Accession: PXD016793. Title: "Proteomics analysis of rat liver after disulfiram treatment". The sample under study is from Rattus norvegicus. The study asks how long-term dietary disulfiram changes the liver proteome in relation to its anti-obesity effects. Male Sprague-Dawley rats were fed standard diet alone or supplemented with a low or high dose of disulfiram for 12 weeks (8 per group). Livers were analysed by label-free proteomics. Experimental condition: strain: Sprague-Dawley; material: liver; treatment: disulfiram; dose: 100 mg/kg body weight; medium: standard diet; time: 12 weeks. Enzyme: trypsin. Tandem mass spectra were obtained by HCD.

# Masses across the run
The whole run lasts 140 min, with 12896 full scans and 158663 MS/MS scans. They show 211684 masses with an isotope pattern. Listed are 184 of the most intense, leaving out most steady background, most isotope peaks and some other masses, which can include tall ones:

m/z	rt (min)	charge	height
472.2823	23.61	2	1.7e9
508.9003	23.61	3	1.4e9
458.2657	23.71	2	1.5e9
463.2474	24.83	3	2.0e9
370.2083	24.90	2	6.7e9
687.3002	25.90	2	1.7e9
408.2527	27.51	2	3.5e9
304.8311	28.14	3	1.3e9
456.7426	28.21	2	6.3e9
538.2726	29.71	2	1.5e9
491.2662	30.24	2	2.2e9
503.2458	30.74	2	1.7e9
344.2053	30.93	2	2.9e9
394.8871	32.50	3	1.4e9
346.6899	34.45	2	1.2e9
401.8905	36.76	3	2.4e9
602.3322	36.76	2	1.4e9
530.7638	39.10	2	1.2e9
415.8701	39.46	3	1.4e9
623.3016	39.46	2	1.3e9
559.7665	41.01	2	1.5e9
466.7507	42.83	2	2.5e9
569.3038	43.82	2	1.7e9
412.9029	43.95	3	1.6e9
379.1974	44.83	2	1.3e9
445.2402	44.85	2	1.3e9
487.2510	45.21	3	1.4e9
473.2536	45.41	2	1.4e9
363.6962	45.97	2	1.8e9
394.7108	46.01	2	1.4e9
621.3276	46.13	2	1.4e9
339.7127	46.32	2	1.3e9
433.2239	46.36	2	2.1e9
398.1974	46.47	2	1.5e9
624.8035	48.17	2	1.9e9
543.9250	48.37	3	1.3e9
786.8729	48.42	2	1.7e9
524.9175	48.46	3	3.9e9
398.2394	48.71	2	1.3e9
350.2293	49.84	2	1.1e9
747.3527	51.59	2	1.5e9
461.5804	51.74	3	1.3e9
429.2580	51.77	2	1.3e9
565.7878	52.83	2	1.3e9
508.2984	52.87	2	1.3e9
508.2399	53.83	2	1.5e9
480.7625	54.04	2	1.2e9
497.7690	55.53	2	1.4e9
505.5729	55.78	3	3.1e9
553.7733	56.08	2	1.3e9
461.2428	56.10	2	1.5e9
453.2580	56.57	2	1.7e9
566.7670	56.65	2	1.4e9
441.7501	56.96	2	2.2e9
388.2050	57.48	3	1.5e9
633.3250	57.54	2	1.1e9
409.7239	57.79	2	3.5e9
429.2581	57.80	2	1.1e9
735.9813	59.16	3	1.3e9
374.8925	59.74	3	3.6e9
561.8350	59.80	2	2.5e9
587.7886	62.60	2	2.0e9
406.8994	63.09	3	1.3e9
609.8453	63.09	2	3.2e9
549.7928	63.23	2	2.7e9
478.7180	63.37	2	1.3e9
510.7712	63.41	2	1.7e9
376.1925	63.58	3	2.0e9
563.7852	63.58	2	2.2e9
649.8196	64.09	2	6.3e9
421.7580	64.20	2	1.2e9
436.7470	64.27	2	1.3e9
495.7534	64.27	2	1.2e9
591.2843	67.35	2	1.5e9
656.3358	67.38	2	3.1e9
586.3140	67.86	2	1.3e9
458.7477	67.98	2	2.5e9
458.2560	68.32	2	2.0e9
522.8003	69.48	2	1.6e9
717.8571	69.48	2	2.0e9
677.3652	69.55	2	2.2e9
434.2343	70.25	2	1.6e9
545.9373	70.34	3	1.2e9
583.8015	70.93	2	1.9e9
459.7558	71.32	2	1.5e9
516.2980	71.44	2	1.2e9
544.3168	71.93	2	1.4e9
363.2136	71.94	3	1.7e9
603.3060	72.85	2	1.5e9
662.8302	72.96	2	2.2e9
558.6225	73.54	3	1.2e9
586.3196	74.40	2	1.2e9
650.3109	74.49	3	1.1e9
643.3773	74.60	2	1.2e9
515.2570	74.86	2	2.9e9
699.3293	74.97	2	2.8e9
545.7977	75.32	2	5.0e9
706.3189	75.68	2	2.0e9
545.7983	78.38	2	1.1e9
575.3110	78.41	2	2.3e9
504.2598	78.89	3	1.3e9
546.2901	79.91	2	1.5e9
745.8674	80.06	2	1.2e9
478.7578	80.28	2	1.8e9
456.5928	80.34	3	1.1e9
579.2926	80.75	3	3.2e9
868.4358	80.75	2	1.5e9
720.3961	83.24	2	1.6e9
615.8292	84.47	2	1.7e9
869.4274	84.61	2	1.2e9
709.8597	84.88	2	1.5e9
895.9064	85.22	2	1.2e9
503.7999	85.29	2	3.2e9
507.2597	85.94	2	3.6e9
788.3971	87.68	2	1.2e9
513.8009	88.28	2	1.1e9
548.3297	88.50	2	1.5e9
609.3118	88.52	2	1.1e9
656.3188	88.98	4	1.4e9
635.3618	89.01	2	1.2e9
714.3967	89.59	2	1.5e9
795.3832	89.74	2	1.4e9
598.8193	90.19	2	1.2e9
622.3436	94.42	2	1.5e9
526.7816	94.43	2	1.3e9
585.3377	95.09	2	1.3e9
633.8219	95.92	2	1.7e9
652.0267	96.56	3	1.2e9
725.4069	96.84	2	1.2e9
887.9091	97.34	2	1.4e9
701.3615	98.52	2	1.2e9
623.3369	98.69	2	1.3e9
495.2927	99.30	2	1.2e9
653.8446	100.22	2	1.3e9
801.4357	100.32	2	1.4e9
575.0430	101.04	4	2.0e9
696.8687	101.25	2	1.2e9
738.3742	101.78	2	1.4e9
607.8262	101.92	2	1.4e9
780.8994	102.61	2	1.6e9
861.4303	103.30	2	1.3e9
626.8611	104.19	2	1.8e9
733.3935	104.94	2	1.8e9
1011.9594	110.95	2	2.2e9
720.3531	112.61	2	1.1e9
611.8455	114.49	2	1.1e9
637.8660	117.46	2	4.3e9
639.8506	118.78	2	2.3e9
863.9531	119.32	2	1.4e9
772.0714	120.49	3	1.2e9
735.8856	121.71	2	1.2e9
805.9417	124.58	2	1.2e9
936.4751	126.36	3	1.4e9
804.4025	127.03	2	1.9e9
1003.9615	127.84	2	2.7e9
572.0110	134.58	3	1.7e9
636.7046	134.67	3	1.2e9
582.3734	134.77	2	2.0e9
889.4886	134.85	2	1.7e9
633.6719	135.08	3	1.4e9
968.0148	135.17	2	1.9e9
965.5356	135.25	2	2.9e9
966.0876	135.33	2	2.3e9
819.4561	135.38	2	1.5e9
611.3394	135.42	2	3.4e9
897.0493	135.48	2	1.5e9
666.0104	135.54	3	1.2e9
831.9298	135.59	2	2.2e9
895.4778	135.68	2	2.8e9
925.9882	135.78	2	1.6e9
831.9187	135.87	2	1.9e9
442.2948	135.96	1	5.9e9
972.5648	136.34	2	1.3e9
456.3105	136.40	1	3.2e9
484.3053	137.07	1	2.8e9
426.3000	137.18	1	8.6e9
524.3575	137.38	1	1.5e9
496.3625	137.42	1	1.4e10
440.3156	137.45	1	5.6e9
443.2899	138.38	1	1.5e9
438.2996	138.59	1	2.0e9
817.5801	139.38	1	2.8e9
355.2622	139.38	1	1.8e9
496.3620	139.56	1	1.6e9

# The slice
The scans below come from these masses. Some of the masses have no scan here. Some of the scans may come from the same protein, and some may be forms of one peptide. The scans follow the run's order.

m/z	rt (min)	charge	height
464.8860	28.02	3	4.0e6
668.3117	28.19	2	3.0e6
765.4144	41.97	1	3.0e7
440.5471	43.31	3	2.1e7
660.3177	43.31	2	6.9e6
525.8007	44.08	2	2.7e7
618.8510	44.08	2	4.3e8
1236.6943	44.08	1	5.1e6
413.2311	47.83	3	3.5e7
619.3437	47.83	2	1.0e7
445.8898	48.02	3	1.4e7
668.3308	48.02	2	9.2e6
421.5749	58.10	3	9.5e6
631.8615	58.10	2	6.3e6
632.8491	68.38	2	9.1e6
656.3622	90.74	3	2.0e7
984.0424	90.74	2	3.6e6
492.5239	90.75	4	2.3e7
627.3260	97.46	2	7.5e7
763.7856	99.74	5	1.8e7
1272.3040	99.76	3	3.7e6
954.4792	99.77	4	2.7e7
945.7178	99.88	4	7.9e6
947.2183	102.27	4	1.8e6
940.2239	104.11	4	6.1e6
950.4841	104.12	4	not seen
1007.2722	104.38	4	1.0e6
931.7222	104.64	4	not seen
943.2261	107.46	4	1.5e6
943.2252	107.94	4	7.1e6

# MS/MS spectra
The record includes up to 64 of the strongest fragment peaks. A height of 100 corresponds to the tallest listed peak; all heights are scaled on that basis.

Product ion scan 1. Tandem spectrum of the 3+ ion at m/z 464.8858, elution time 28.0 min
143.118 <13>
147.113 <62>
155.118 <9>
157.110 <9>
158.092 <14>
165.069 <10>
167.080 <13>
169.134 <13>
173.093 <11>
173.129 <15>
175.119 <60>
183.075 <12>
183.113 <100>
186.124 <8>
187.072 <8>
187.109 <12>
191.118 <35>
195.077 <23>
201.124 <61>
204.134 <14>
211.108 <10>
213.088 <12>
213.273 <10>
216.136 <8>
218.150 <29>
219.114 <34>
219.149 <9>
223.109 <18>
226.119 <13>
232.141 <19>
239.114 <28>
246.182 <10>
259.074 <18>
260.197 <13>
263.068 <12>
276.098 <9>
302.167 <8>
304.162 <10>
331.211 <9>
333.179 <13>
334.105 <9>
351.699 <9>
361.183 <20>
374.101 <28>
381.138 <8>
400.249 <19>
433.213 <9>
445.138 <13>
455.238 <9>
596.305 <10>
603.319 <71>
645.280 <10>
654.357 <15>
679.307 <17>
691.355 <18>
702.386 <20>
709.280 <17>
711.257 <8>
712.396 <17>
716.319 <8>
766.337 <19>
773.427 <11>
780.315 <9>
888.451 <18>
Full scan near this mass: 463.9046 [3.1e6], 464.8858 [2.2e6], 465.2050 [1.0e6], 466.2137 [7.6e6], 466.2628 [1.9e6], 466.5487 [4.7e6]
Candidates, best first:
1. EVEM[Oxidation]DAVGK[Carbamidomethyl]EGR (fair)
Source protein: Carbamoyl-phosphate synthase [ammonia], mitochondrial (Cps1, P07756), if the peptide is right
Labelled peaks: 603.319 y5, 201.124 a2, 175.119 y1, 702.386 y6, 361.183 y3, 232.141 y2, 888.451 y8, 158.092 y1-NH3, 773.427 y7, 211.108 b2-H2O, 334.105 internal M[Oxidation]DA, 157.110 y1-H2O, 351.699 y6++, 302.167 y5++

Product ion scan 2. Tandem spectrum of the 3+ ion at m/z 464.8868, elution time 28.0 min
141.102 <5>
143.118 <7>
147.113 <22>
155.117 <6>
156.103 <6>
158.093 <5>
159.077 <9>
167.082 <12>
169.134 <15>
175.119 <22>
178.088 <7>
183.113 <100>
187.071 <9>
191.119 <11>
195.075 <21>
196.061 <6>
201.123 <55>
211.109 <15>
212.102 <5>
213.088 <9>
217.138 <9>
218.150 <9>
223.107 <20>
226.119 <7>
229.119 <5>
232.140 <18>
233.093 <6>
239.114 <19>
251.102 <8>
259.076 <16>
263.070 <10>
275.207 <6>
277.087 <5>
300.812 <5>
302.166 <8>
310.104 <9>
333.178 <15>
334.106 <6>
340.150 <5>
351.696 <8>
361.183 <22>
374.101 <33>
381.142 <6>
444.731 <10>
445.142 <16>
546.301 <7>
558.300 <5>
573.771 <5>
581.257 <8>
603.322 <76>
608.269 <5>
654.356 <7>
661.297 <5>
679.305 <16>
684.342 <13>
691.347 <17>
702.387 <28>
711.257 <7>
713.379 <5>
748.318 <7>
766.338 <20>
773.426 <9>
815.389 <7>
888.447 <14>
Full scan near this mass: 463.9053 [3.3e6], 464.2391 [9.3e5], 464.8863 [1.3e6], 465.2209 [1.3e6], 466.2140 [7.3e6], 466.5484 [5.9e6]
Candidates, best first:
1. EVEM[Oxidation]DAVGK[Carbamidomethyl]EGR (good)
Source protein: Carbamoyl-phosphate synthase [ammonia], mitochondrial (Cps1, P07756)
Labelled peaks: 603.322 y5, 201.123 a2, 702.387 y6, 175.119 y1, 361.183 y3, 232.140 y2, 211.109 b2-H2O, 888.447 y8, 444.731 y8++, 773.426 y7, 351.696 y6++, 581.257 b10++, 302.166 y5++, 546.301 y4, 334.106 internal M[Oxidation]DA, 158.093 y1-NH3, 229.119 b2, 340.150 b3-H2O, 573.771 y10-H2O++

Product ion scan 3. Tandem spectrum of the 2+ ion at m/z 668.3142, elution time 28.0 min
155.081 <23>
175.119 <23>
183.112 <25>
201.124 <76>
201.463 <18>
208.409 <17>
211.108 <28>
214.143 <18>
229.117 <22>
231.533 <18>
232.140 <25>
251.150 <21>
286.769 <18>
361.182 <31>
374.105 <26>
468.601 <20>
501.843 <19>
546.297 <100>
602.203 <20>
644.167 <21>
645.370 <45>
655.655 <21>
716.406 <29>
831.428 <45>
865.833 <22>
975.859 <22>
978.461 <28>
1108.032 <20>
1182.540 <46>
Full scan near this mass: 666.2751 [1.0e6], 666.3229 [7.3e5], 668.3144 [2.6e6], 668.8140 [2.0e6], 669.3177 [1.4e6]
Compared with scan 2, the neutral mass is about 57.02 Da lighter. Shared peaks include scan 2's b2, y1, y2 and y3. Moved by the same mass: that scan's y5 to 546.297, y6 to 645.370, y7 to 716.406, y8 to 831.428.
Candidates, best first:
1. EVEM[Oxidation]DAVGKEGR (firm)
Source protein: Carbamoyl-phosphate synthase [ammonia], mitochondrial (Cps1, P07756)
Labelled peaks: 546.297 y5, 201.124 a2, 645.370 y6, 831.428 y8, 361.182 y3, 716.406 y7, 211.108 b2-H2O, 978.461 y9, 232.140 y2, 175.119 y1, 229.117 b2, 602.203 b5-H2O

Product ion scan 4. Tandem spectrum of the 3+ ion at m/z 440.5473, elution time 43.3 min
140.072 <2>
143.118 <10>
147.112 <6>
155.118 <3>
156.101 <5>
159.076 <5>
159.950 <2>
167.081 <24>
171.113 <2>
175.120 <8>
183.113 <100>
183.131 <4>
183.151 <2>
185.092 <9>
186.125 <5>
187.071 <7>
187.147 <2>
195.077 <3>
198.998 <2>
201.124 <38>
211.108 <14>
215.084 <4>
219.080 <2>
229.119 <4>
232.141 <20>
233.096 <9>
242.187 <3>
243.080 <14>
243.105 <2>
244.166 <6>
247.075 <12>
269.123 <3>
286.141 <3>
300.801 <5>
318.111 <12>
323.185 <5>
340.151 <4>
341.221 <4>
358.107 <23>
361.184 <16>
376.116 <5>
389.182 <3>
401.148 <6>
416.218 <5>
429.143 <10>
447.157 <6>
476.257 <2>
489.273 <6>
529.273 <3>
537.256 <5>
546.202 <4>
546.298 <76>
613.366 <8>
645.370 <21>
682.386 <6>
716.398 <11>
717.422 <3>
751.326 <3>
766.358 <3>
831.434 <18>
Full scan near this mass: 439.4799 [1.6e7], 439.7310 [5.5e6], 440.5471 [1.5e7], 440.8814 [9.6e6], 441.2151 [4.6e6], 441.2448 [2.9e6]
Against scan 3, this peptide measures about 15.99 Da lighter. The peaks in common include that scan's b2, y1, y2, y3, y5, y6 and y8.
Candidates, best first:
1. EVEMDAVGKEGR (firm)
Source protein: Carbamoyl-phosphate synthase [ammonia], mitochondrial (Cps1, P07756)
Labelled peaks: 546.298 y5, 201.124 a2, 358.107 internal EMD-H2O, 645.370 y6, 232.141 y2, 831.434 y8, 361.184 y3, 211.108 b2-H2O, 247.075 internal MD, 318.111 internal MDA, 143.118 internal AV-CO, 175.120 y1, 187.071 internal DA, 447.157 internal EMDA, 159.076 internal DA-CO, 376.116 internal EMD, 323.185 y6++, 537.256 y10-H2O++, 416.218 y8++, 186.125 internal GK, 229.119 b2, 340.151 b3-H2O, 286.141 internal DAV, 529.273 y5-NH3, 219.080 internal MD-CO, 171.113 internal AV

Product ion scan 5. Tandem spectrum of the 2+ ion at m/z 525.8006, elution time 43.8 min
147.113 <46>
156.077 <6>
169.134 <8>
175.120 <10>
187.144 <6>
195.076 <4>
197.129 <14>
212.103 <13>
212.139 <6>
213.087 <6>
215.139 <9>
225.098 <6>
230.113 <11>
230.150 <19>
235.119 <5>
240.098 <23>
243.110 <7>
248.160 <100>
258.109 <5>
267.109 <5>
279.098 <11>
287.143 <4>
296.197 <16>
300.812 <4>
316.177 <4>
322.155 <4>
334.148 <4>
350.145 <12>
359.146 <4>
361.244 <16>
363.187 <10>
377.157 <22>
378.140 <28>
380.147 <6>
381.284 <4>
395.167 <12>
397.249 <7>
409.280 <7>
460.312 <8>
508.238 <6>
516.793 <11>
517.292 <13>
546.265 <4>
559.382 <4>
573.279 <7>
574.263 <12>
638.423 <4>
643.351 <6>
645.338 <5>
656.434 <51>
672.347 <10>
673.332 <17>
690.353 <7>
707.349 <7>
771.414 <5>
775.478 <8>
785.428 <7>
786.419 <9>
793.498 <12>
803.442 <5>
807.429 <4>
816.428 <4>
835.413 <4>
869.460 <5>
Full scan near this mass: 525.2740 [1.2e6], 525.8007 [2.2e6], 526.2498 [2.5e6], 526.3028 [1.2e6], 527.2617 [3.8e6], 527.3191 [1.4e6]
Candidates, best first:
1. QEHPVVLTK (firm)
Source protein: Carbamoyl-phosphate synthase [ammonia], mitochondrial (Cps1, P07756)
Labelled peaks: 248.160 y2, 656.434 y6, 147.113 y1, 378.140 b3-NH3, 240.098 b2-H2O, 377.157 b3-H2O, 230.150 y2-H2O, 673.332 b6-NH3, 296.197 internal PVV, 361.244 y3, 197.129 internal PV, 517.292 p-NH3++, 395.167 b3, 793.498 y7, 574.263 b5-NH3, 230.113 a2, 516.793 p-H2O++, 672.347 b6-H2O, 215.139 internal LT, 786.419 b7-NH3, 460.312 y4, 775.478 y7-H2O, 169.134 internal PV-CO, 409.280 internal PVVL, 690.353 b6, 397.249 y7++, 573.279 b5-H2O, 785.428 b7-H2O, 187.144 internal LT-CO, 267.109 internal EH, 235.119 internal HP, 258.109 b2, 803.442 b7, 559.382 y5, 638.423 y6-H2O, 287.143 b5-H2O++

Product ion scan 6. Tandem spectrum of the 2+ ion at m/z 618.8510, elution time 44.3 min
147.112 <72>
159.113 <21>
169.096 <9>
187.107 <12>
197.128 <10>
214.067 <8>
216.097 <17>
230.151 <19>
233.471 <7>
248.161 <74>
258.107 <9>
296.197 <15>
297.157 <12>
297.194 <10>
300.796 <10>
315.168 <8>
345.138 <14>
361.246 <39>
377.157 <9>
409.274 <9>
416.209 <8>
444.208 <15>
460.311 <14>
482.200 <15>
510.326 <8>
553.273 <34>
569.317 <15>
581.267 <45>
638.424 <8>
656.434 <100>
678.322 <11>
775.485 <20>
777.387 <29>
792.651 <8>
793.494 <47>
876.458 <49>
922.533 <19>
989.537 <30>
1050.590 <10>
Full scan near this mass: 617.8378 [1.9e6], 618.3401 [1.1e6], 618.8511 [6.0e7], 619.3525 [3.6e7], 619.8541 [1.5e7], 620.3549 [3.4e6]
Against scan 5, the neutral mass is about 186.10 Da heavier. The two peak together, so the shorter may have broken off the longer in the ion source. Shared peaks include scan 5's y1, y2, y3, y4, y6 and y7. Moved by the same mass: that scan's b2 to 444.208 (b4 here), b3 to 581.267 (b5 here), b6 to 876.458 (b8 here), b7 to 989.537 (b9 here).
Candidates, best first:
1. VSQEHPVVLTK (firm)
Source protein: Carbamoyl-phosphate synthase [ammonia], mitochondrial (Cps1, P07756)
Labelled peaks: 656.434 y6, 248.161 y2, 147.112 y1, 876.458 b8, 793.494 y7, 581.267 b5, 361.246 y3, 553.273 a5, 989.537 b9, 777.387 b7, 159.113 a2, 775.485 y7-H2O, 922.533 y8, 230.151 y2-H2O, 216.097 internal SQ, 296.197 internal PVV, 444.208 b4, 569.317 y10++, 482.200 internal SQEH, 345.138 internal SQE, 460.311 y4, 297.157 b3-H2O, 187.107 b2, 678.322 b6, 1050.590 y9, 197.128 internal PV, 169.096 b2-H2O, 258.107 internal QE, 638.424 y6-H2O, 510.326 internal PVVLT, 315.168 b3

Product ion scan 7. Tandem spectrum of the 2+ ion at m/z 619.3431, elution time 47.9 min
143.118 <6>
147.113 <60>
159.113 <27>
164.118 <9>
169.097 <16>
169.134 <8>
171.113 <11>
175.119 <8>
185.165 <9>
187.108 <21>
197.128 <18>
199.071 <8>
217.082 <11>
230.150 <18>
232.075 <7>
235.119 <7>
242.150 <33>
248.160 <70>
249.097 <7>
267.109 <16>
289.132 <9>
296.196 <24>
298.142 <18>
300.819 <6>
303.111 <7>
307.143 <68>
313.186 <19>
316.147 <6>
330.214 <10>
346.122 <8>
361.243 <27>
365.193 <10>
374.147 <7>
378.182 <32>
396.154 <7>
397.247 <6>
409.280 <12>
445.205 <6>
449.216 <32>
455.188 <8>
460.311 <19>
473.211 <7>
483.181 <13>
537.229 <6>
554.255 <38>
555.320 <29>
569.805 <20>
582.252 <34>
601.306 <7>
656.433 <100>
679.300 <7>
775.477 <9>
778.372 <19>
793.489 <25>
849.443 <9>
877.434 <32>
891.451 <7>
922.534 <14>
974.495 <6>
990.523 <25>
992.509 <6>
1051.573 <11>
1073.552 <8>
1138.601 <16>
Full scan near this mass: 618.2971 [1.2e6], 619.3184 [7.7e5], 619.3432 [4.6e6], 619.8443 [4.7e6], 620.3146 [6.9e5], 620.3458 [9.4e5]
Compared with scan 6, this peptide measures about 0.98 Da heavier. Recurring here: that scan's b2, y1, y2, y3, y4, y6, y7 and y8. Moved by the same mass: scan 6's b3 to 316.147, b5 to 582.252, b6 to 679.300, b7 to 778.372, b8 to 877.434.
Candidates, best first:
1. VSQ[Deamidated]EHPVVLTK (firm)
Source protein: Carbamoyl-phosphate synthase [ammonia], mitochondrial (Cps1, P07756)
Labelled peaks: 656.433 y6, 248.160 y2, 147.113 y1, 554.255 a5, 582.252 b5, 877.434 b8, 159.113 a2, 361.243 y3, 793.489 y7, 990.523 b9, 296.196 internal PVV, 187.108 b2, 569.805 y10++, 460.311 y4, 778.372 b7, 298.142 b3-H2O, 197.128 internal PV, 230.150 y2-H2O, 169.097 b2-H2O, 267.109 internal EH, 1138.601 y10, 922.534 y8, 483.181 internal SQ[Deamidated]EH, 409.280 internal PVVL, 217.082 internal SQ[Deamidated], 1051.573 y9, 775.477 y7-H2O, 849.443 a8, 1073.552 b10-H2O, 199.071 internal SQ[Deamidated]-H2O, 169.134 internal PV-CO, 346.122 internal SQ[Deamidated]E, 249.097 internal EH-H2O, 679.300 b6, 235.119 internal HP, 397.247 y7++, 316.147 b3

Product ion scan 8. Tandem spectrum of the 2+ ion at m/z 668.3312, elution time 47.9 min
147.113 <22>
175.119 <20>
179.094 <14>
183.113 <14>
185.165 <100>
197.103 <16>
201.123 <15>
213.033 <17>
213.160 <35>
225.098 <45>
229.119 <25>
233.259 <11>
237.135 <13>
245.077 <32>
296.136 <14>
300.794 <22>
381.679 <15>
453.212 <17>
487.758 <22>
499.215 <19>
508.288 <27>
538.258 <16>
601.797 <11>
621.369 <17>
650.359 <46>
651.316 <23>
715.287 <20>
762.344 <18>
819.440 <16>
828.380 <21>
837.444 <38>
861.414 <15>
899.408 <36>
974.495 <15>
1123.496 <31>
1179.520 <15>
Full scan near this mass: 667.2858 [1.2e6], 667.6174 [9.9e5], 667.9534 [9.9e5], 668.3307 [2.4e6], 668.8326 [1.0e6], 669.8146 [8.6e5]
Candidates, best first:
1. VISHAISEHVED (firm)
Source protein: Carbamoyl-phosphate synthase [ammonia], mitochondrial (Cps1, P07756)
Labelled peaks: 185.165 a2, 225.098 internal SH, 837.444 b8, 899.408 y8, 213.160 b2, 245.077 y2-H2O, 1123.496 y10, 508.288 b5, 229.119 internal VE, 487.758 b9++, 828.380 y7, 715.287 y6, 499.215 y4, 453.212 internal SEHV, 621.369 b6, 819.440 b8-H2O, 197.103 internal SH-CO, 974.495 b9, 201.123 internal IS, 296.136 internal SHA, 183.113 internal IS-H2O, 237.135 internal HV

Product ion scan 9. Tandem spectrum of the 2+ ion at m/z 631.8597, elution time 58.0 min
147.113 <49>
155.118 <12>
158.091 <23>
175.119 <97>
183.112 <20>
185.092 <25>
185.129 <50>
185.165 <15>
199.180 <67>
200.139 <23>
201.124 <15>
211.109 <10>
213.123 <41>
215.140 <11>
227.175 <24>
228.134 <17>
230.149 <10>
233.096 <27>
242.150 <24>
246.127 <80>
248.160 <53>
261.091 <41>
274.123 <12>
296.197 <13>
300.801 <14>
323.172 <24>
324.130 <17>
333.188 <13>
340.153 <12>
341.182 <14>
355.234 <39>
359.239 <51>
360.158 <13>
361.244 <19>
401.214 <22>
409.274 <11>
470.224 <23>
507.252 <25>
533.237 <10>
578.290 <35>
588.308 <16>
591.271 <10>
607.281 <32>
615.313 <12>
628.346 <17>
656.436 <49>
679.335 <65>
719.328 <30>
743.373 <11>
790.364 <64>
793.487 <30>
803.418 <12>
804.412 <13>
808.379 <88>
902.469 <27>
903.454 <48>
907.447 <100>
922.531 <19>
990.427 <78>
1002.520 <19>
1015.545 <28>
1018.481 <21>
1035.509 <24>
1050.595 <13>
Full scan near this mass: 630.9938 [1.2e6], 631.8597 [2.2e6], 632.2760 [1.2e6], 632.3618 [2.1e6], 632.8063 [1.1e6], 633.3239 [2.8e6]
Relative to scan 6, the neutral mass is about 26.02 Da heavier. The peaks in common include scan 6's y1, y2, y3, y6, y7, y8 and y9. Shifted by that mass: that scan's b2 to 213.123, b3 to 341.182, b4 to 470.224, b5 to 607.281, b8 to 902.469.
Candidates, best first:
1. [Delta:H(2)C(2)]-VSQEHPVVLTK (fair)
Source protein: Carbamoyl-phosphate synthase [ammonia], mitochondrial (Cps1, P07756), if the peptide is right
Labelled peaks: 248.160 y2, 185.129 a2, 147.113 y1, 656.436 y6, 213.123 b2, 607.281 b5, 793.487 y7, 1015.545 b9, 902.469 b8, 323.172 b3-H2O, 470.224 b4, 361.244 y3, 922.531 y8, 341.182 b3, 296.197 internal PVV, 1050.595 y9, 230.149 y2-H2O

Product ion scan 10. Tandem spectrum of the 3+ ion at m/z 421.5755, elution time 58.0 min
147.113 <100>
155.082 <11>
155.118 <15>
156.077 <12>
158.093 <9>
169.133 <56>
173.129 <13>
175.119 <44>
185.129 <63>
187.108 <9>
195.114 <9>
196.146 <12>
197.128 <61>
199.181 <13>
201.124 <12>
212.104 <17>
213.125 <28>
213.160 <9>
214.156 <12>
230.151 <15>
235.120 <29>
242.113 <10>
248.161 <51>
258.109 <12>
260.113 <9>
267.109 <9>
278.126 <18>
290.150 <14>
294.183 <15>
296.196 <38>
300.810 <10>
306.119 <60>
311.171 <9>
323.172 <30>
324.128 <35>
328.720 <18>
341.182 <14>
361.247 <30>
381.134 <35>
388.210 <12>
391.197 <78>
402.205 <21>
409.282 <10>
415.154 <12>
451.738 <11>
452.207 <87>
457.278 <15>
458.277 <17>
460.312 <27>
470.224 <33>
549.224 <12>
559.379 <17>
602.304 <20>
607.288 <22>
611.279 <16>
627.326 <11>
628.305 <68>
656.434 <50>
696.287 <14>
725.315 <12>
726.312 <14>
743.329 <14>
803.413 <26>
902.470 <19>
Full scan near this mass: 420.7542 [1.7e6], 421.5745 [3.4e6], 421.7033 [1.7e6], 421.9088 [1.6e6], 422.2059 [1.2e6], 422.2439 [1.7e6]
Relative to scan 6, the neutral mass is about 26.02 Da heavier. Recurring here: scan 6's y1, y2, y3, y4 and y6. Shifted by that mass: that scan's b2 to 213.125, b3 to 341.182, b4 to 470.224, b5 to 607.288, b7 to 803.413.
Candidates, best first:
1. [Delta:H(2)C(2)]-VSQEHPVVLTK (good)
Source protein: Carbamoyl-phosphate synthase [ammonia], mitochondrial (Cps1, P07756)
Labelled peaks: 147.113 y1, 452.207 b4-H2O, 185.129 a2, 197.128 internal PV, 169.133 internal PV-CO, 248.161 y2, 656.434 y6, 296.196 internal PVV, 470.224 b4, 323.172 b3-H2O, 361.247 y3, 235.120 internal HP, 213.125 b2, 460.312 y4, 803.413 b7, 607.288 b5, 402.205 b7++, 902.470 b8, 328.720 y6++, 559.379 y5, 230.151 y2-H2O, 341.182 b3, 258.109 internal QE, 451.738 b8++, 409.282 internal PVVL, 213.160 internal VL, 195.114 b2-H2O, 267.109 internal EH

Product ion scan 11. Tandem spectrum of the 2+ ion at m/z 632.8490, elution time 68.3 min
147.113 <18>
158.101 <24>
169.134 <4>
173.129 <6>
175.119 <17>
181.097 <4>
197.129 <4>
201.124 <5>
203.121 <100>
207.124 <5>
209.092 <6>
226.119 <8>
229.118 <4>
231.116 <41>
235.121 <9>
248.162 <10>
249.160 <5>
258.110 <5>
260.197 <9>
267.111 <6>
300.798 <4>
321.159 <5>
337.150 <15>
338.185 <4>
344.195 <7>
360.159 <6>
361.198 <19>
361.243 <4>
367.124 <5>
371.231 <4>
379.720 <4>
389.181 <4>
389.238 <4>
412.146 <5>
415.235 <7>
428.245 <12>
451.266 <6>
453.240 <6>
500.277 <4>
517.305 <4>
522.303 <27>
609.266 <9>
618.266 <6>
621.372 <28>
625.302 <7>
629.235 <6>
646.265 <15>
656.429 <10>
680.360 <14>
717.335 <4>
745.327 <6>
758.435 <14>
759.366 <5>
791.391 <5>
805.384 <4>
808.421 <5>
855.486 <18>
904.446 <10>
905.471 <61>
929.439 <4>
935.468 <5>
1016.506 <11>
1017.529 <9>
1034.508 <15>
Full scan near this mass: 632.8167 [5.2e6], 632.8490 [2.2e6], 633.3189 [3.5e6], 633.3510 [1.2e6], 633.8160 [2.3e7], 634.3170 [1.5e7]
Candidates, best first:
1. [Formyl]-VSQEHPVVLTK (speculative)
2. VS[Formyl]QEHPVVLTK (speculative)
Source protein: Carbamoyl-phosphate synthase [ammonia], mitochondrial (Cps1, P07756), if the peptide is right
Labelled peaks, assuming the first: 147.113 y1, 904.446 b8, 248.162 y2, 656.429 y6, 1017.529 b9, 609.266 b5, 805.384 b7, 361.243 y3

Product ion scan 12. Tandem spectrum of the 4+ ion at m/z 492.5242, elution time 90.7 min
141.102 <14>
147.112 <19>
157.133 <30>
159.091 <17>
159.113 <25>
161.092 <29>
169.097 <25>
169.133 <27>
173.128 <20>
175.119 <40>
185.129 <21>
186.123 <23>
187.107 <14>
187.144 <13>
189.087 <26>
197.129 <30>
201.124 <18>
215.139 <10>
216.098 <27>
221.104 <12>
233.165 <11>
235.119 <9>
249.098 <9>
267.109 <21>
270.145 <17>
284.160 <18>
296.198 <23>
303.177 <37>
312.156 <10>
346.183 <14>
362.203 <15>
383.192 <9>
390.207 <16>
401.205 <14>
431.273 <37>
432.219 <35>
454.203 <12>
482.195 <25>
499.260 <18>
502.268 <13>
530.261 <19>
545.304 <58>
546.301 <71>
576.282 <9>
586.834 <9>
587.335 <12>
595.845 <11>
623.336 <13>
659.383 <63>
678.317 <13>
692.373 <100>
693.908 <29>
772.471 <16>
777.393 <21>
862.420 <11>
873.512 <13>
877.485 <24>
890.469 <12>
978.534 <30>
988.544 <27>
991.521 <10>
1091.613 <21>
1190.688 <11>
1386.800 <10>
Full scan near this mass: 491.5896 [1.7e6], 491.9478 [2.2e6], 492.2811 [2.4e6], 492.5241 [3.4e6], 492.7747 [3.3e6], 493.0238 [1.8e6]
Compared with scan 6, this peptide measures about 730.38 Da heavier. Recurring here: that scan's b2, b6 and b7. Shifted by that mass: scan 6's y1 to 877.485 (y7 here), y2 to 978.534 (y8 here), y3 to 1091.613 (y9 here), y4 to 1190.688 (y10 here), y6 to 1386.800 (y12 here).
Candidates, best first:
1. VSQEHPVVLTK[Carbamidomethyl]FIEGAR (good)
Source protein: Carbamoyl-phosphate synthase [ammonia], mitochondrial (Cps1, P07756)
Labelled peaks: 692.373 y6, 545.304 y5, 175.119 y1, 303.177 y3, 432.219 y4, 978.534 y8, 693.908 y12++, 159.113 a2, 169.097 b2-H2O, 482.195 internal SQEH, 877.485 y7, 296.198 internal PVV, 1091.613 y9, 777.393 b7, 187.107 b2, 623.336 y16+++, 678.317 b6, 587.335 y10-NH3++, 1190.688 y10, 595.845 y10++, 1386.800 y12, 586.834 y10-H2O++

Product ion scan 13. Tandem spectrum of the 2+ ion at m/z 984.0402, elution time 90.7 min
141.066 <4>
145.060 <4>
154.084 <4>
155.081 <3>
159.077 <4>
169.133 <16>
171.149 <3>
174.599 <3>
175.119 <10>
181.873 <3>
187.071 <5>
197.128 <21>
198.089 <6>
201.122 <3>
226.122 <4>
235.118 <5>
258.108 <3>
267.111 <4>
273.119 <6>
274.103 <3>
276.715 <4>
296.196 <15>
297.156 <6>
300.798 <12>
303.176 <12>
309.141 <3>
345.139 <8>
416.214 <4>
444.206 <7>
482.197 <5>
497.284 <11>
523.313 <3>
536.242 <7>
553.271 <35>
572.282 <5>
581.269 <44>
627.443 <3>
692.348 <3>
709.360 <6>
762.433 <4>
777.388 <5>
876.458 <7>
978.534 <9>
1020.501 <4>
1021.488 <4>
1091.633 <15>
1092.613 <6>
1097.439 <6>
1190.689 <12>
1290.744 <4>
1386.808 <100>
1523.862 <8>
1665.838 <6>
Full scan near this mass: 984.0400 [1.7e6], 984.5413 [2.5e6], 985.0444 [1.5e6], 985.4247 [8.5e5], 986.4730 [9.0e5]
Candidates, best first:
1. VSQEHPVVLTK[Carbamidomethyl]FIEGAR (speculative)
Source protein: Carbamoyl-phosphate synthase [ammonia], mitochondrial (Cps1, P07756), if the peptide is right
Labelled peaks: 1386.808 y12, 581.269 b5, 553.271 a5, 197.128 internal PV, 169.133 internal PV-CO, 1091.633 y9, 296.196 internal PVV, 303.176 y3, 1190.689 y10, 175.119 y1, 978.534 y8, 1523.862 y13, 345.139 internal SQE, 876.458 b8, 444.206 b4, 297.156 b3-H2O, 777.388 b7, 235.118 internal HP, 482.197 internal SQEH, 187.071 internal EG, 762.433 y13++, 267.111 internal EH, 159.077 internal EG-CO, 416.214 a4, 258.108 internal QE

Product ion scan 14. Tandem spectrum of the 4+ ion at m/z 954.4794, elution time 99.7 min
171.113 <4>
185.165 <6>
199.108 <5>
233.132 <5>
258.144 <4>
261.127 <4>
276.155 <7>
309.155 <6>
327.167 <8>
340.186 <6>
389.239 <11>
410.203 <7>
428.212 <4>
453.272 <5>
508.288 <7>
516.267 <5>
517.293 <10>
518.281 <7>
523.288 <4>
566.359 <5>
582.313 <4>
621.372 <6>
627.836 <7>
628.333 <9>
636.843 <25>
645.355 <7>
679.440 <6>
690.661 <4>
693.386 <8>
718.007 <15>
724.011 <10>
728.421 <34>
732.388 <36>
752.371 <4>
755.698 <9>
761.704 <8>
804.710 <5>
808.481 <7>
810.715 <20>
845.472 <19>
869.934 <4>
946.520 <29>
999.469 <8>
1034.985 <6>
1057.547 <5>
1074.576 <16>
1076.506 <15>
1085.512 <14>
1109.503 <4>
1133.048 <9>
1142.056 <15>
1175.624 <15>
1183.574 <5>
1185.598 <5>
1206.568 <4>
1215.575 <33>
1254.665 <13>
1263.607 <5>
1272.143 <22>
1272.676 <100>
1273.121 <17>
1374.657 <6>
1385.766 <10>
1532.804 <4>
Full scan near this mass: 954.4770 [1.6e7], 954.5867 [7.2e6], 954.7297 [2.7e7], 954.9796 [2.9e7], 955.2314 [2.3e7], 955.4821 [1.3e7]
Candidates, best first:
1. VISHAISEH[Carbamidomethyl]VEDAGVHSGDATLM[Oxidation]LPTQTISQGAIEK (fair)
2. VISHAISE[Carbamidomethyl]HVEDAGVHSGDATLM[Oxidation]LPTQTISQGAIEK (speculative)
Source protein: Carbamoyl-phosphate synthase [ammonia], mitochondrial (Cps1, P07756), if the peptide is right
Labelled peaks, assuming the first: 1272.676 y12, 732.388 y7, 1215.575 b23++, 946.520 y9, 636.843 y12++, 810.715 b23+++, 845.472 y8, 1074.576 y10, 1142.056 b22++, 1175.624 y11, 1076.506 b21-H2O++, 1085.512 b21++, 1254.665 y12-H2O, 389.239 y3, 724.011 b21+++, 517.293 y5, 1385.766 y13, 628.333 y6-NH3, 1133.048 b22-H2O++, 999.469 b19++, 761.704 b22+++, 693.386 y13++, 327.167 internal PTQ, 508.288 b5, 276.155 y2, 627.836 y12-H2O++, 645.355 y6, 1374.657 b12, 621.372 b6, 1034.985 b20++, 185.165 a2, 309.155 internal PTQ-H2O, 1057.547 y10-NH3, 233.132 internal LM[Oxidation]-CO, 199.108 internal PT, 516.267 b9++, 1185.598 y23++, 428.212 internal PTQT, 261.127 internal LM[Oxidation], 258.144 y2-H2O, 171.113 internal PT-CO, 1206.568 b23-H2O++, 1532.804 y14, 869.934 b16++

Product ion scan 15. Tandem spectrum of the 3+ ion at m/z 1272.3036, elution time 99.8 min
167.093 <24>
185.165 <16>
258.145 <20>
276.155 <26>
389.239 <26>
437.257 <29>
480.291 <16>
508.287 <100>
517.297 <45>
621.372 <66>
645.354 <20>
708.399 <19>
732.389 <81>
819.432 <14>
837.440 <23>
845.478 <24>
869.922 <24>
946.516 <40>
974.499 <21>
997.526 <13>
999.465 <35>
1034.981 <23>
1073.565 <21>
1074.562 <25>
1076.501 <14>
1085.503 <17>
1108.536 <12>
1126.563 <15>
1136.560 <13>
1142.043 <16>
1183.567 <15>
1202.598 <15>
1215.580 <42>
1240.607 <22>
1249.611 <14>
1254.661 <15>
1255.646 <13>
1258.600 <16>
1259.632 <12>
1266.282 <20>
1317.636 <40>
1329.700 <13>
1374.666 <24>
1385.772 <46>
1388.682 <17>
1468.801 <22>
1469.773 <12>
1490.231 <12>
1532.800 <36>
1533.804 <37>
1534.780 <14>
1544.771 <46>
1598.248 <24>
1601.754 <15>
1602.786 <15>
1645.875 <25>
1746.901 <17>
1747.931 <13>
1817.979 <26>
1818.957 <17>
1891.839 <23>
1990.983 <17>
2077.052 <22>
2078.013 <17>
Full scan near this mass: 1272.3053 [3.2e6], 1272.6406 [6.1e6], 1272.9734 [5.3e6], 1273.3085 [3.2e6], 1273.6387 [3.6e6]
Against scan 8, the neutral mass is about 2479.24 Da heavier. Recurring here: scan 8's b5, b6, b8 and b9.
Candidates, best first:
1. VISHAISEHVEDAGVH[Carbamidomethyl]SGDATLM[Oxidation]LPTQTISQGAIEK (good)
Source protein: Carbamoyl-phosphate synthase [ammonia], mitochondrial (Cps1, P07756)
Labelled peaks: 508.287 b5, 732.389 y7, 621.372 b6, 1544.771 b15, 1385.772 y13, 517.297 y5, 1215.580 b23++, 1317.636 b12, 946.516 y9, 1533.804 y14 13C, 1532.800 y14, 999.465 b19++, 437.257 b4, 389.239 y3, 1817.979 y17, 276.155 y2, 1074.562 y10, 1645.875 y15, 869.922 b16++, 845.478 y8, 1034.981 b20++, 837.440 b8, 1240.607 y24-H2O++, 2077.052 y20, 1468.801 y14-CH4SO, 1073.565 b10, 974.499 b9, 1266.282 p-H2O+++, 645.354 y6, 258.145 y2-H2O, 708.399 b7, 1085.503 b21++, 1388.682 b13, 1746.901 y16, 1142.043 b22++, 480.291 a5, 185.165 a2, 1254.661 y12-H2O, 1202.598 b11, 819.432 b8-H2O, 1249.611 y24++, 1076.501 b21-H2O++, 1255.646 y12-NH3

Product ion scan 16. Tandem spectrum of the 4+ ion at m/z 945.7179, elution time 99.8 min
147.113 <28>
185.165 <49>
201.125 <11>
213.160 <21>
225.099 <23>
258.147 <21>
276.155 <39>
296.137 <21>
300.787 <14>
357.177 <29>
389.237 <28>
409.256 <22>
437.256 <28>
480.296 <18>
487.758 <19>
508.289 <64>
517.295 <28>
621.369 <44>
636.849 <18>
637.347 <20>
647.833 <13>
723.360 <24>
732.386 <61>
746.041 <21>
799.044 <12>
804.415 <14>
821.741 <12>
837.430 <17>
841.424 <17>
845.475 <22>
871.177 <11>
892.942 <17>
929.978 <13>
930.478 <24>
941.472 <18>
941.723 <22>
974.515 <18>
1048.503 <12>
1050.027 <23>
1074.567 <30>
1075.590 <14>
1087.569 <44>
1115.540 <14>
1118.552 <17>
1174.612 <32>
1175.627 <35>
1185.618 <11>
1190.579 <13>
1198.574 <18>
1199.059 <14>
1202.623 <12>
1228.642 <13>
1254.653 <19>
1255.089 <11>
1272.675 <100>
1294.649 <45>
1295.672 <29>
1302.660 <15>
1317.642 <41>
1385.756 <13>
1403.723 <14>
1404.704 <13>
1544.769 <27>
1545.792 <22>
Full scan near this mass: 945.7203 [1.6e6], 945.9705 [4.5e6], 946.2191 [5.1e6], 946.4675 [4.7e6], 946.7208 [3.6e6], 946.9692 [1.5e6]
Compared with scan 15, the neutral mass is about 35.05 Da lighter. Recurring here: scan 15's b15, y2, y3, y5, y7, y8, y10 and y13.
Candidates, best first:
1. VISHAISEHVEDAGVHSGDATLM[Oxidation]LPTQTISQGAIEK, carrying a sodium ion in place of a proton (+21.982 Da) at an undetermined site (good)
Source protein: Carbamoyl-phosphate synthase [ammonia], mitochondrial (Cps1, P07756)
Labelled peaks: 1272.675 y12, 508.289 b5, 732.386 y7, 185.165 a2, 621.369 b6, 1317.642 b12, 276.155 y2, 1175.627 y11, 1074.567 y10, 147.113 y1, 517.295 y5, 437.256 b4, 389.237 y3, 1544.769 b15, 723.360 b14++, 1050.027 y20++, 225.099 internal SH, 845.475 y8, 941.723 p-NH3++++ 13C, 409.256 a4, 213.160 b2, 746.041 y21+++, 296.137 internal SHA, 258.147 y2-H2O, 637.347 y12++ 13C, 1254.653 y12-H2O, 487.758 b9++, 636.849 y12++, 941.472 p-NH3++++, 974.515 b9, 480.296 a5, 841.424 b16++, 837.430 b8, 1118.552 y21++, 1115.540 b22-H2O++, 1385.756 y13, 821.741 y24+++, 1202.623 b11, 799.044 b23+++, 201.125 internal IS

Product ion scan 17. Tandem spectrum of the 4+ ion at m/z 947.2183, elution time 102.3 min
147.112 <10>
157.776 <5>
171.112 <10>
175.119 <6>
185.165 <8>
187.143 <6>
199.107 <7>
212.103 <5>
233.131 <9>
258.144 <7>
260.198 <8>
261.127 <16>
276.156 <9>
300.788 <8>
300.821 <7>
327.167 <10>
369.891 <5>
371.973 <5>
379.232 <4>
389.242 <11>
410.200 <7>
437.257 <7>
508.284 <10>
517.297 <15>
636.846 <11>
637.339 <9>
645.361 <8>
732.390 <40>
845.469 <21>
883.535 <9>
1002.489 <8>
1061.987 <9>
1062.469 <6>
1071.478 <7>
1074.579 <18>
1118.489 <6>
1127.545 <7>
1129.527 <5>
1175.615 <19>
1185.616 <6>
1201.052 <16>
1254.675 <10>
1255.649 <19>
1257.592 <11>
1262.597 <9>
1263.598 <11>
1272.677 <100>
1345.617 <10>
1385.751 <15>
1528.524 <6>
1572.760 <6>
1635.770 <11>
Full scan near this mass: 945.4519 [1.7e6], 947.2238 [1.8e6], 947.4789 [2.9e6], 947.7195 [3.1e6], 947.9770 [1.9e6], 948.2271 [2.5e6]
Against scan 15, this peptide measures about 29.04 Da lighter. The peaks in common include scan 15's y2, y3, y5, y6, y7, y8, y10 and y13. Shifted by that mass, divided by the ion's charge: that scan's b22++ to 1127.545, b23++ to 1201.052.
Candidates, best first:
1. VISHAIS[Formyl]EHVEDAGVHSGDATLM[Oxidation]LPTQTISQGAIEK (fair)
2. [Formyl]-VISHAISEHVEDAGVHSGDATLM[Oxidation]LPTQTISQGAIEK (speculative)
Source protein: Carbamoyl-phosphate synthase [ammonia], mitochondrial (Cps1, P07756), if the peptide is right
Labelled peaks, assuming the first: 1272.677 y12, 732.390 y7, 845.469 y8, 1175.615 y11, 1255.649 y12-NH3, 1074.579 y10, 261.127 internal LM[Oxidation], 1201.052 b23++, 517.297 y5, 1385.751 y13, 389.242 y3, 636.846 y12++, 1257.592 b24++, 147.112 y1, 171.112 internal PT-CO, 327.167 internal PTQ, 1345.617 b12, 508.284 b5, 1254.675 y12-H2O, 276.156 y2, 233.131 internal LM[Oxidation]-CO, 1061.987 b21-H2O++, 1002.489 b9, 185.165 a2, 645.361 y6, 199.107 internal PT, 1127.545 b22++, 437.257 b4, 258.144 y2-H2O, 1572.760 b15, 1185.616 y23++

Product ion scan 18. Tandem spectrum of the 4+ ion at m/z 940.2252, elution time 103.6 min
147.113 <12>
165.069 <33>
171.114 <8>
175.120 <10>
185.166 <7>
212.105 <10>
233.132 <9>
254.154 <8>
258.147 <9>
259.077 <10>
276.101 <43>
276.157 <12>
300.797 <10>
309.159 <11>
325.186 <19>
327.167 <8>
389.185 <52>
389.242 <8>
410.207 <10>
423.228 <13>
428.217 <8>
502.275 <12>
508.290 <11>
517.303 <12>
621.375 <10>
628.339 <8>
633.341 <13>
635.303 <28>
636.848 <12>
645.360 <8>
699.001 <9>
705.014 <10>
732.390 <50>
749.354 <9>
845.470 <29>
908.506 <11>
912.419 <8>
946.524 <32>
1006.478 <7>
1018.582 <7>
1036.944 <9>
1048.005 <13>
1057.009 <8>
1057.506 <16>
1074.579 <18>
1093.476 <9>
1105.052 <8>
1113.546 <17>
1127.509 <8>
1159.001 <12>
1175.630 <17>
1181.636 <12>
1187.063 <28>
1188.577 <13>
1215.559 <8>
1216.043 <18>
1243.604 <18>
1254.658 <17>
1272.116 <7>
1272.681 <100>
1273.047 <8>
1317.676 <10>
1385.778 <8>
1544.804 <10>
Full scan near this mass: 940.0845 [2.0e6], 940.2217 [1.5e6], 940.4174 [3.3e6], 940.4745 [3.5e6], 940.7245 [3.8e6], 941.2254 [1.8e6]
Compared with scan 15, this peptide measures about 57.02 Da lighter. The peaks in common include scan 15's y3, y5, y6, y7, y8, y9, y10 and y13. Moved by the same mass, divided by the ion's charge: that scan's b20++ to 1006.478, b21++ to 1057.009, b22++ to 1113.546, b23++ to 1187.063.
Candidates, best first:
1. VISHAISEHVEDAGVHSGDATLM[Oxidation]LPTQTISQGAIEK (good)
Source protein: Carbamoyl-phosphate synthase [ammonia], mitochondrial (Cps1, P07756)
Labelled peaks: 1272.681 y12, 732.390 y7, 946.524 y9, 845.470 y8, 1187.063 b23++, 1074.579 y10, 1243.604 b24++, 1175.630 y11, 1254.658 y12-H2O, 1113.546 b22++, 1057.506 b21++ 13C, 1048.005 b21-H2O++, 517.303 y5, 636.848 y12++, 276.157 y2, 147.113 y1, 309.159 internal PTQ-H2O, 508.290 b5, 705.014 b21+++, 621.375 b6, 258.147 y2-H2O, 428.217 internal PTQT, 389.242 y3, 1057.009 b21++, 327.167 internal PTQ, 645.360 y6, 1385.778 y13, 628.339 y6-NH3, 1006.478 b20++, 185.166 a2

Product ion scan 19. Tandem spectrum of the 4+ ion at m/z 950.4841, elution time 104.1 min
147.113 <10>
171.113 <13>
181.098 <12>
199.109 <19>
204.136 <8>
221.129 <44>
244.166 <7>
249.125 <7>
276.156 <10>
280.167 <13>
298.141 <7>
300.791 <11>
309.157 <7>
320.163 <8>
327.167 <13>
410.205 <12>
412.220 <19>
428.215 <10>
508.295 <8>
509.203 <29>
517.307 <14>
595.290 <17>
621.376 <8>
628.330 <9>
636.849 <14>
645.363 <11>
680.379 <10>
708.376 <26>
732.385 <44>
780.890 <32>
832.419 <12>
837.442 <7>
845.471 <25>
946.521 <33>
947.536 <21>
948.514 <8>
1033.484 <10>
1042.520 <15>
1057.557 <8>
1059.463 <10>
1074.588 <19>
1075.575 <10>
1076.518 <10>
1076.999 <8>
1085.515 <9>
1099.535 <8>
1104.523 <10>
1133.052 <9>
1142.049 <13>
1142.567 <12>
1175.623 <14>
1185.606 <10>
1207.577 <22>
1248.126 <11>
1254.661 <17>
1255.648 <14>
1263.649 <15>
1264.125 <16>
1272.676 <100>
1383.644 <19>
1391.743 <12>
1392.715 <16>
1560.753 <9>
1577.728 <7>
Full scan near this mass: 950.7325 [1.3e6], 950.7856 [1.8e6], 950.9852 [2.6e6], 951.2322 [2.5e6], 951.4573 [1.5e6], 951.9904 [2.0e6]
Candidates, best first:
1. VISHAISEH[Carbamidomethyl]VEDAGVHSGDATLMLPTQTISQGAIEK (speculative)
2. VISHAISEHVEDAGVH[Carbamidomethyl]SGDATLMLPTQTISQGAIEK (speculative)
Source protein: Carbamoyl-phosphate synthase [ammonia], mitochondrial (Cps1, P07756), if the peptide is right
Labelled peaks, assuming the first: 1272.676 y12, 732.385 y7, 946.521 y9, 845.471 y8, 1207.577 b23++, 1074.588 y10, 199.109 internal PT, 1254.661 y12-H2O, 1264.125 b24++, 1255.648 y12-NH3, 1175.623 y11, 636.849 y12++, 517.307 y5, 327.167 internal PTQ, 171.113 internal PT-CO, 1142.049 b22++, 181.098 internal PT-H2O, 645.363 y6, 428.215 internal PTQT, 276.156 y2, 1076.518 b21-H2O++, 147.113 y1, 1133.052 b22-H2O++, 628.330 y6-NH3, 1085.515 b21++, 621.376 b6, 508.295 b5, 1057.557 y10-NH3, 309.157 internal PTQ-H2O, 837.442 b8

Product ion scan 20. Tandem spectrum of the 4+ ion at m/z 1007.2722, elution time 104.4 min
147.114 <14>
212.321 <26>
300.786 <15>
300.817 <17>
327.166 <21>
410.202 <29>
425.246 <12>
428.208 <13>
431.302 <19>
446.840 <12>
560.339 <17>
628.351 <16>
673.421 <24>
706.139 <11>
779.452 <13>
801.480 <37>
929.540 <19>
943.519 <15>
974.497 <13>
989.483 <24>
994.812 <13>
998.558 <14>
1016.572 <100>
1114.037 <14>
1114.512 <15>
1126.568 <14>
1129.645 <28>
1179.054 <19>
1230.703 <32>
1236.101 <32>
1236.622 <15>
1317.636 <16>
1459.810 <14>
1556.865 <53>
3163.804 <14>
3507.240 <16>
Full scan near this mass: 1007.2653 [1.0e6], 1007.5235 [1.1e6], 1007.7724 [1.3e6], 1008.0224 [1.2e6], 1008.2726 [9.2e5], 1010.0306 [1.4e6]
Candidates, best first:
1. VISHAISEHVEDAGVHSGDATLMLPTQTISQGAIEK[Carbamidomethyl]VK (speculative)
Source protein: Carbamoyl-phosphate synthase [ammonia], mitochondrial (Cps1, P07756), if the peptide is right
Labelled peaks: 1016.572 y9, 1556.865 y14, 801.480 y7, 1230.703 y11, 1129.645 y10, 673.421 y5, 327.166 internal PTQ, 1179.054 b23++, 929.540 y8, 431.302 y3, 560.339 y4, 1317.636 b12, 147.114 y1, 1459.810 y13, 998.558 y9-H2O, 974.497 b9

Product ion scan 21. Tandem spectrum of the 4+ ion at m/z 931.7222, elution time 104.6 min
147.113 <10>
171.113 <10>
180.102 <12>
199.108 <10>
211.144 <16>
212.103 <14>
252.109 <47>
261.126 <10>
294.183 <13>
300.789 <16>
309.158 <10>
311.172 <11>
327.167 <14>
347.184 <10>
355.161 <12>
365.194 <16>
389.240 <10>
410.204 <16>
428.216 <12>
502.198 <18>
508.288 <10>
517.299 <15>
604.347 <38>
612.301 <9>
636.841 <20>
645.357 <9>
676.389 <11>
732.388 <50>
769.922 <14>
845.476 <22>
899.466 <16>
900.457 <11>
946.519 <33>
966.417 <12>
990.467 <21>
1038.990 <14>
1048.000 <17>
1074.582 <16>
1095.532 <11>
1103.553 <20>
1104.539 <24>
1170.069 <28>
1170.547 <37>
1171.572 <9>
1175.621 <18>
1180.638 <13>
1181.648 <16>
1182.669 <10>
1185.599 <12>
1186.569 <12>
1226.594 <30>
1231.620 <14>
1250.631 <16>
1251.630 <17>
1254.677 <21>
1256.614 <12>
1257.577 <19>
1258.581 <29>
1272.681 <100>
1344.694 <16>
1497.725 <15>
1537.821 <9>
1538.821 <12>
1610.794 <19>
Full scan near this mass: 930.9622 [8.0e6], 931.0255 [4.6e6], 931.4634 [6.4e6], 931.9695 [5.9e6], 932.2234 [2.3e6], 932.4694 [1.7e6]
Candidates, best first: unknown

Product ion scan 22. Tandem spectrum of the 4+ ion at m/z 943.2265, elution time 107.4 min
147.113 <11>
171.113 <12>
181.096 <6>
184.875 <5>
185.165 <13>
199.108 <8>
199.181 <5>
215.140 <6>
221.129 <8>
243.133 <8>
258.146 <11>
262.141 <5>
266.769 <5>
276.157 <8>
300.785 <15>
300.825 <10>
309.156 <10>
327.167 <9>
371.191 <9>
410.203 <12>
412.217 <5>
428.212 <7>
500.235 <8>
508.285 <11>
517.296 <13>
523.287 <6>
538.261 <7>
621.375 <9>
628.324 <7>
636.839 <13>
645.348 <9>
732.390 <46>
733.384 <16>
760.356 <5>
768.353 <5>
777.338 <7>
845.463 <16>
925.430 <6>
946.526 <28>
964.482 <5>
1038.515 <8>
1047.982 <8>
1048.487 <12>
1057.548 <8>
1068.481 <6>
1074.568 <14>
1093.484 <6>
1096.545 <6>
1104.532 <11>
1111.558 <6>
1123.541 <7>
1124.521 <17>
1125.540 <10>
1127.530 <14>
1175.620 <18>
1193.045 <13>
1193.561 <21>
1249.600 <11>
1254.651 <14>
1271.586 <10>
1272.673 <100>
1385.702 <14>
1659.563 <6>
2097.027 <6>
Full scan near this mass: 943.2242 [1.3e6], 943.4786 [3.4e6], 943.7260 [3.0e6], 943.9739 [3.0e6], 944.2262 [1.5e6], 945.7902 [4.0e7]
Candidates, best first:
1. VISHAIS[Formyl]EHVEDAGVHSGDATLMLPTQTISQGAIEK (speculative)
2. VISHAISEHVEDAGVHS[Formyl]GDATLMLPTQTISQGAIEK (speculative)
3. VISHAISEHVEDAGVHSGDAT[Formyl]LMLPTQTISQGAIEK (speculative)
Source protein: Carbamoyl-phosphate synthase [ammonia], mitochondrial (Cps1, P07756), if the peptide is right
Labelled peaks, assuming the first: 1272.673 y12, 732.390 y7, 946.526 y9, 1175.620 y11, 845.463 y8, 733.384 y21+++, 1074.568 y10, 1254.651 y12-H2O, 1127.530 b22++, 1193.045 b23++, 517.296 y5, 636.839 y12++, 185.165 a2, 171.113 internal PT-CO, 258.146 y2-H2O, 1249.600 b24++, 147.113 y1, 508.285 b5, 309.156 internal PTQ-H2O, 327.167 internal PTQ, 371.191 internal GAIE, 645.348 y6, 621.375 b6, 243.133 internal IE, 199.108 internal PT, 276.157 y2, 1057.548 y10-NH3, 428.212 internal PTQT, 628.324 y6-NH3, 181.096 internal PT-H2O

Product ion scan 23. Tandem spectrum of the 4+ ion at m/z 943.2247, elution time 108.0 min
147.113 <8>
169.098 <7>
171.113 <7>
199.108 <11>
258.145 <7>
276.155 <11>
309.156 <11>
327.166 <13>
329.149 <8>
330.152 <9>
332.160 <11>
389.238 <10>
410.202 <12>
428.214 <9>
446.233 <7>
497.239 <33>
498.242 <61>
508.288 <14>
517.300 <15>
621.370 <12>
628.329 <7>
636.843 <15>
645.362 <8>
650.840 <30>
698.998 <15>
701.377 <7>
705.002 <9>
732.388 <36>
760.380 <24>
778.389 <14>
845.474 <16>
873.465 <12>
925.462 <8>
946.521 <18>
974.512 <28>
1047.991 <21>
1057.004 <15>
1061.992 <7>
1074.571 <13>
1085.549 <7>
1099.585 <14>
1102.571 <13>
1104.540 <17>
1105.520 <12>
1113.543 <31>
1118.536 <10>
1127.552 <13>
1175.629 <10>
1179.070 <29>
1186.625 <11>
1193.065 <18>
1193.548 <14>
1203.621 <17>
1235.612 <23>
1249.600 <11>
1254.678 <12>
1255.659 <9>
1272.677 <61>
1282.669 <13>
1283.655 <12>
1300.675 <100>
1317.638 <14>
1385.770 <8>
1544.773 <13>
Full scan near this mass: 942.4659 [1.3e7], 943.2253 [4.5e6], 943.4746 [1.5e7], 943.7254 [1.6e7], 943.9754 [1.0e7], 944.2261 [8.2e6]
Candidates, best first: unknown

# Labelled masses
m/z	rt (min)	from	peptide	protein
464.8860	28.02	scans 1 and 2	EVEM[Oxidation]DAVGK[Carbamidomethyl]EGR	Cps1
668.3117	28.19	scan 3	EVEM[Oxidation]DAVGKEGR	Cps1
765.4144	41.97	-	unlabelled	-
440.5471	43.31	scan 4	EVEMDAVGKEGR	Cps1
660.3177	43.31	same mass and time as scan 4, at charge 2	EVEMDAVGKEGR	Cps1
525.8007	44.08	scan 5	QEHPVVLTK	Cps1
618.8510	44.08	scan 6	VSQEHPVVLTK	Cps1
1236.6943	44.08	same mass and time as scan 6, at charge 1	VSQEHPVVLTK	Cps1
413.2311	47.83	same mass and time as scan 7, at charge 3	VSQ[Deamidated]EHPVVLTK	Cps1
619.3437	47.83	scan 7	VSQ[Deamidated]EHPVVLTK	Cps1
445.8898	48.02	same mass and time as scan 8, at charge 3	VISHAISEHVED	Cps1
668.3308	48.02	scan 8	VISHAISEHVED	Cps1
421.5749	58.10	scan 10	[Delta:H(2)C(2)]-VSQEHPVVLTK	Cps1
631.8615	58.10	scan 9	[Delta:H(2)C(2)]-VSQEHPVVLTK (uncertain)	Cps1, if the peptide is right
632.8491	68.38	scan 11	[Formyl]-VSQEHPVVLTK (only a guess)	Cps1, if the peptide is right
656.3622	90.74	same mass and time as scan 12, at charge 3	VSQEHPVVLTK[Carbamidomethyl]FIEGAR	Cps1
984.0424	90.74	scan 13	VSQEHPVVLTK[Carbamidomethyl]FIEGAR (only a guess)	Cps1, if the peptide is right
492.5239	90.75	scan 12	VSQEHPVVLTK[Carbamidomethyl]FIEGAR	Cps1
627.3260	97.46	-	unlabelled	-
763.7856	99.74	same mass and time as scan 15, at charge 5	VISHAISEHVEDAGVH[Carbamidomethyl]SGDATLM[Oxidation]LPTQTISQGAIEK	Cps1
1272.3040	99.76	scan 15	VISHAISEHVEDAGVH[Carbamidomethyl]SGDATLM[Oxidation]LPTQTISQGAIEK	Cps1
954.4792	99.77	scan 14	VISHAISEH[Carbamidomethyl]VEDAGVHSGDATLM[Oxidation]LPTQTISQGAIEK (uncertain)	Cps1, if the peptide is right
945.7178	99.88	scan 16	VISHAISEHVEDAGVHSGDATLM[Oxidation]LPTQTISQGAIEK plus a sodium ion in place of a proton (+21.982 Da), site not determined	Cps1
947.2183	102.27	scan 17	VISHAIS[Formyl]EHVEDAGVHSGDATLM[Oxidation]LPTQTISQGAIEK (uncertain)	Cps1, if the peptide is right
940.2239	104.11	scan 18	VISHAISEHVEDAGVHSGDATLM[Oxidation]LPTQTISQGAIEK	Cps1
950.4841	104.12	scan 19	VISHAISEH[Carbamidomethyl]VEDAGVHSGDATLMLPTQTISQGAIEK (only a guess)	Cps1, if the peptide is right
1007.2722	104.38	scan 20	VISHAISEHVEDAGVHSGDATLMLPTQTISQGAIEK[Carbamidomethyl]VK (only a guess)	Cps1, if the peptide is right
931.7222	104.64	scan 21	unlabelled	-
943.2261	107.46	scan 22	VISHAIS[Formyl]EHVEDAGVHSGDATLMLPTQTISQGAIEK (only a guess)	Cps1, if the peptide is right
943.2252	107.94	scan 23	unlabelled	-

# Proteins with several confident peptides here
- Scans 2, 3, 4, 5, 6, 7, 8, 10, 12, 15, 16 and 18: 6 peptides of Carbamoyl-phosphate synthase [ammonia], mitochondrial (Cps1, P07756). These scans cover residues 1158-1222 of its 1500 residues. Scans 1, 9, 11, 13, 14, 17, 19, 20 and 22 may belong here too.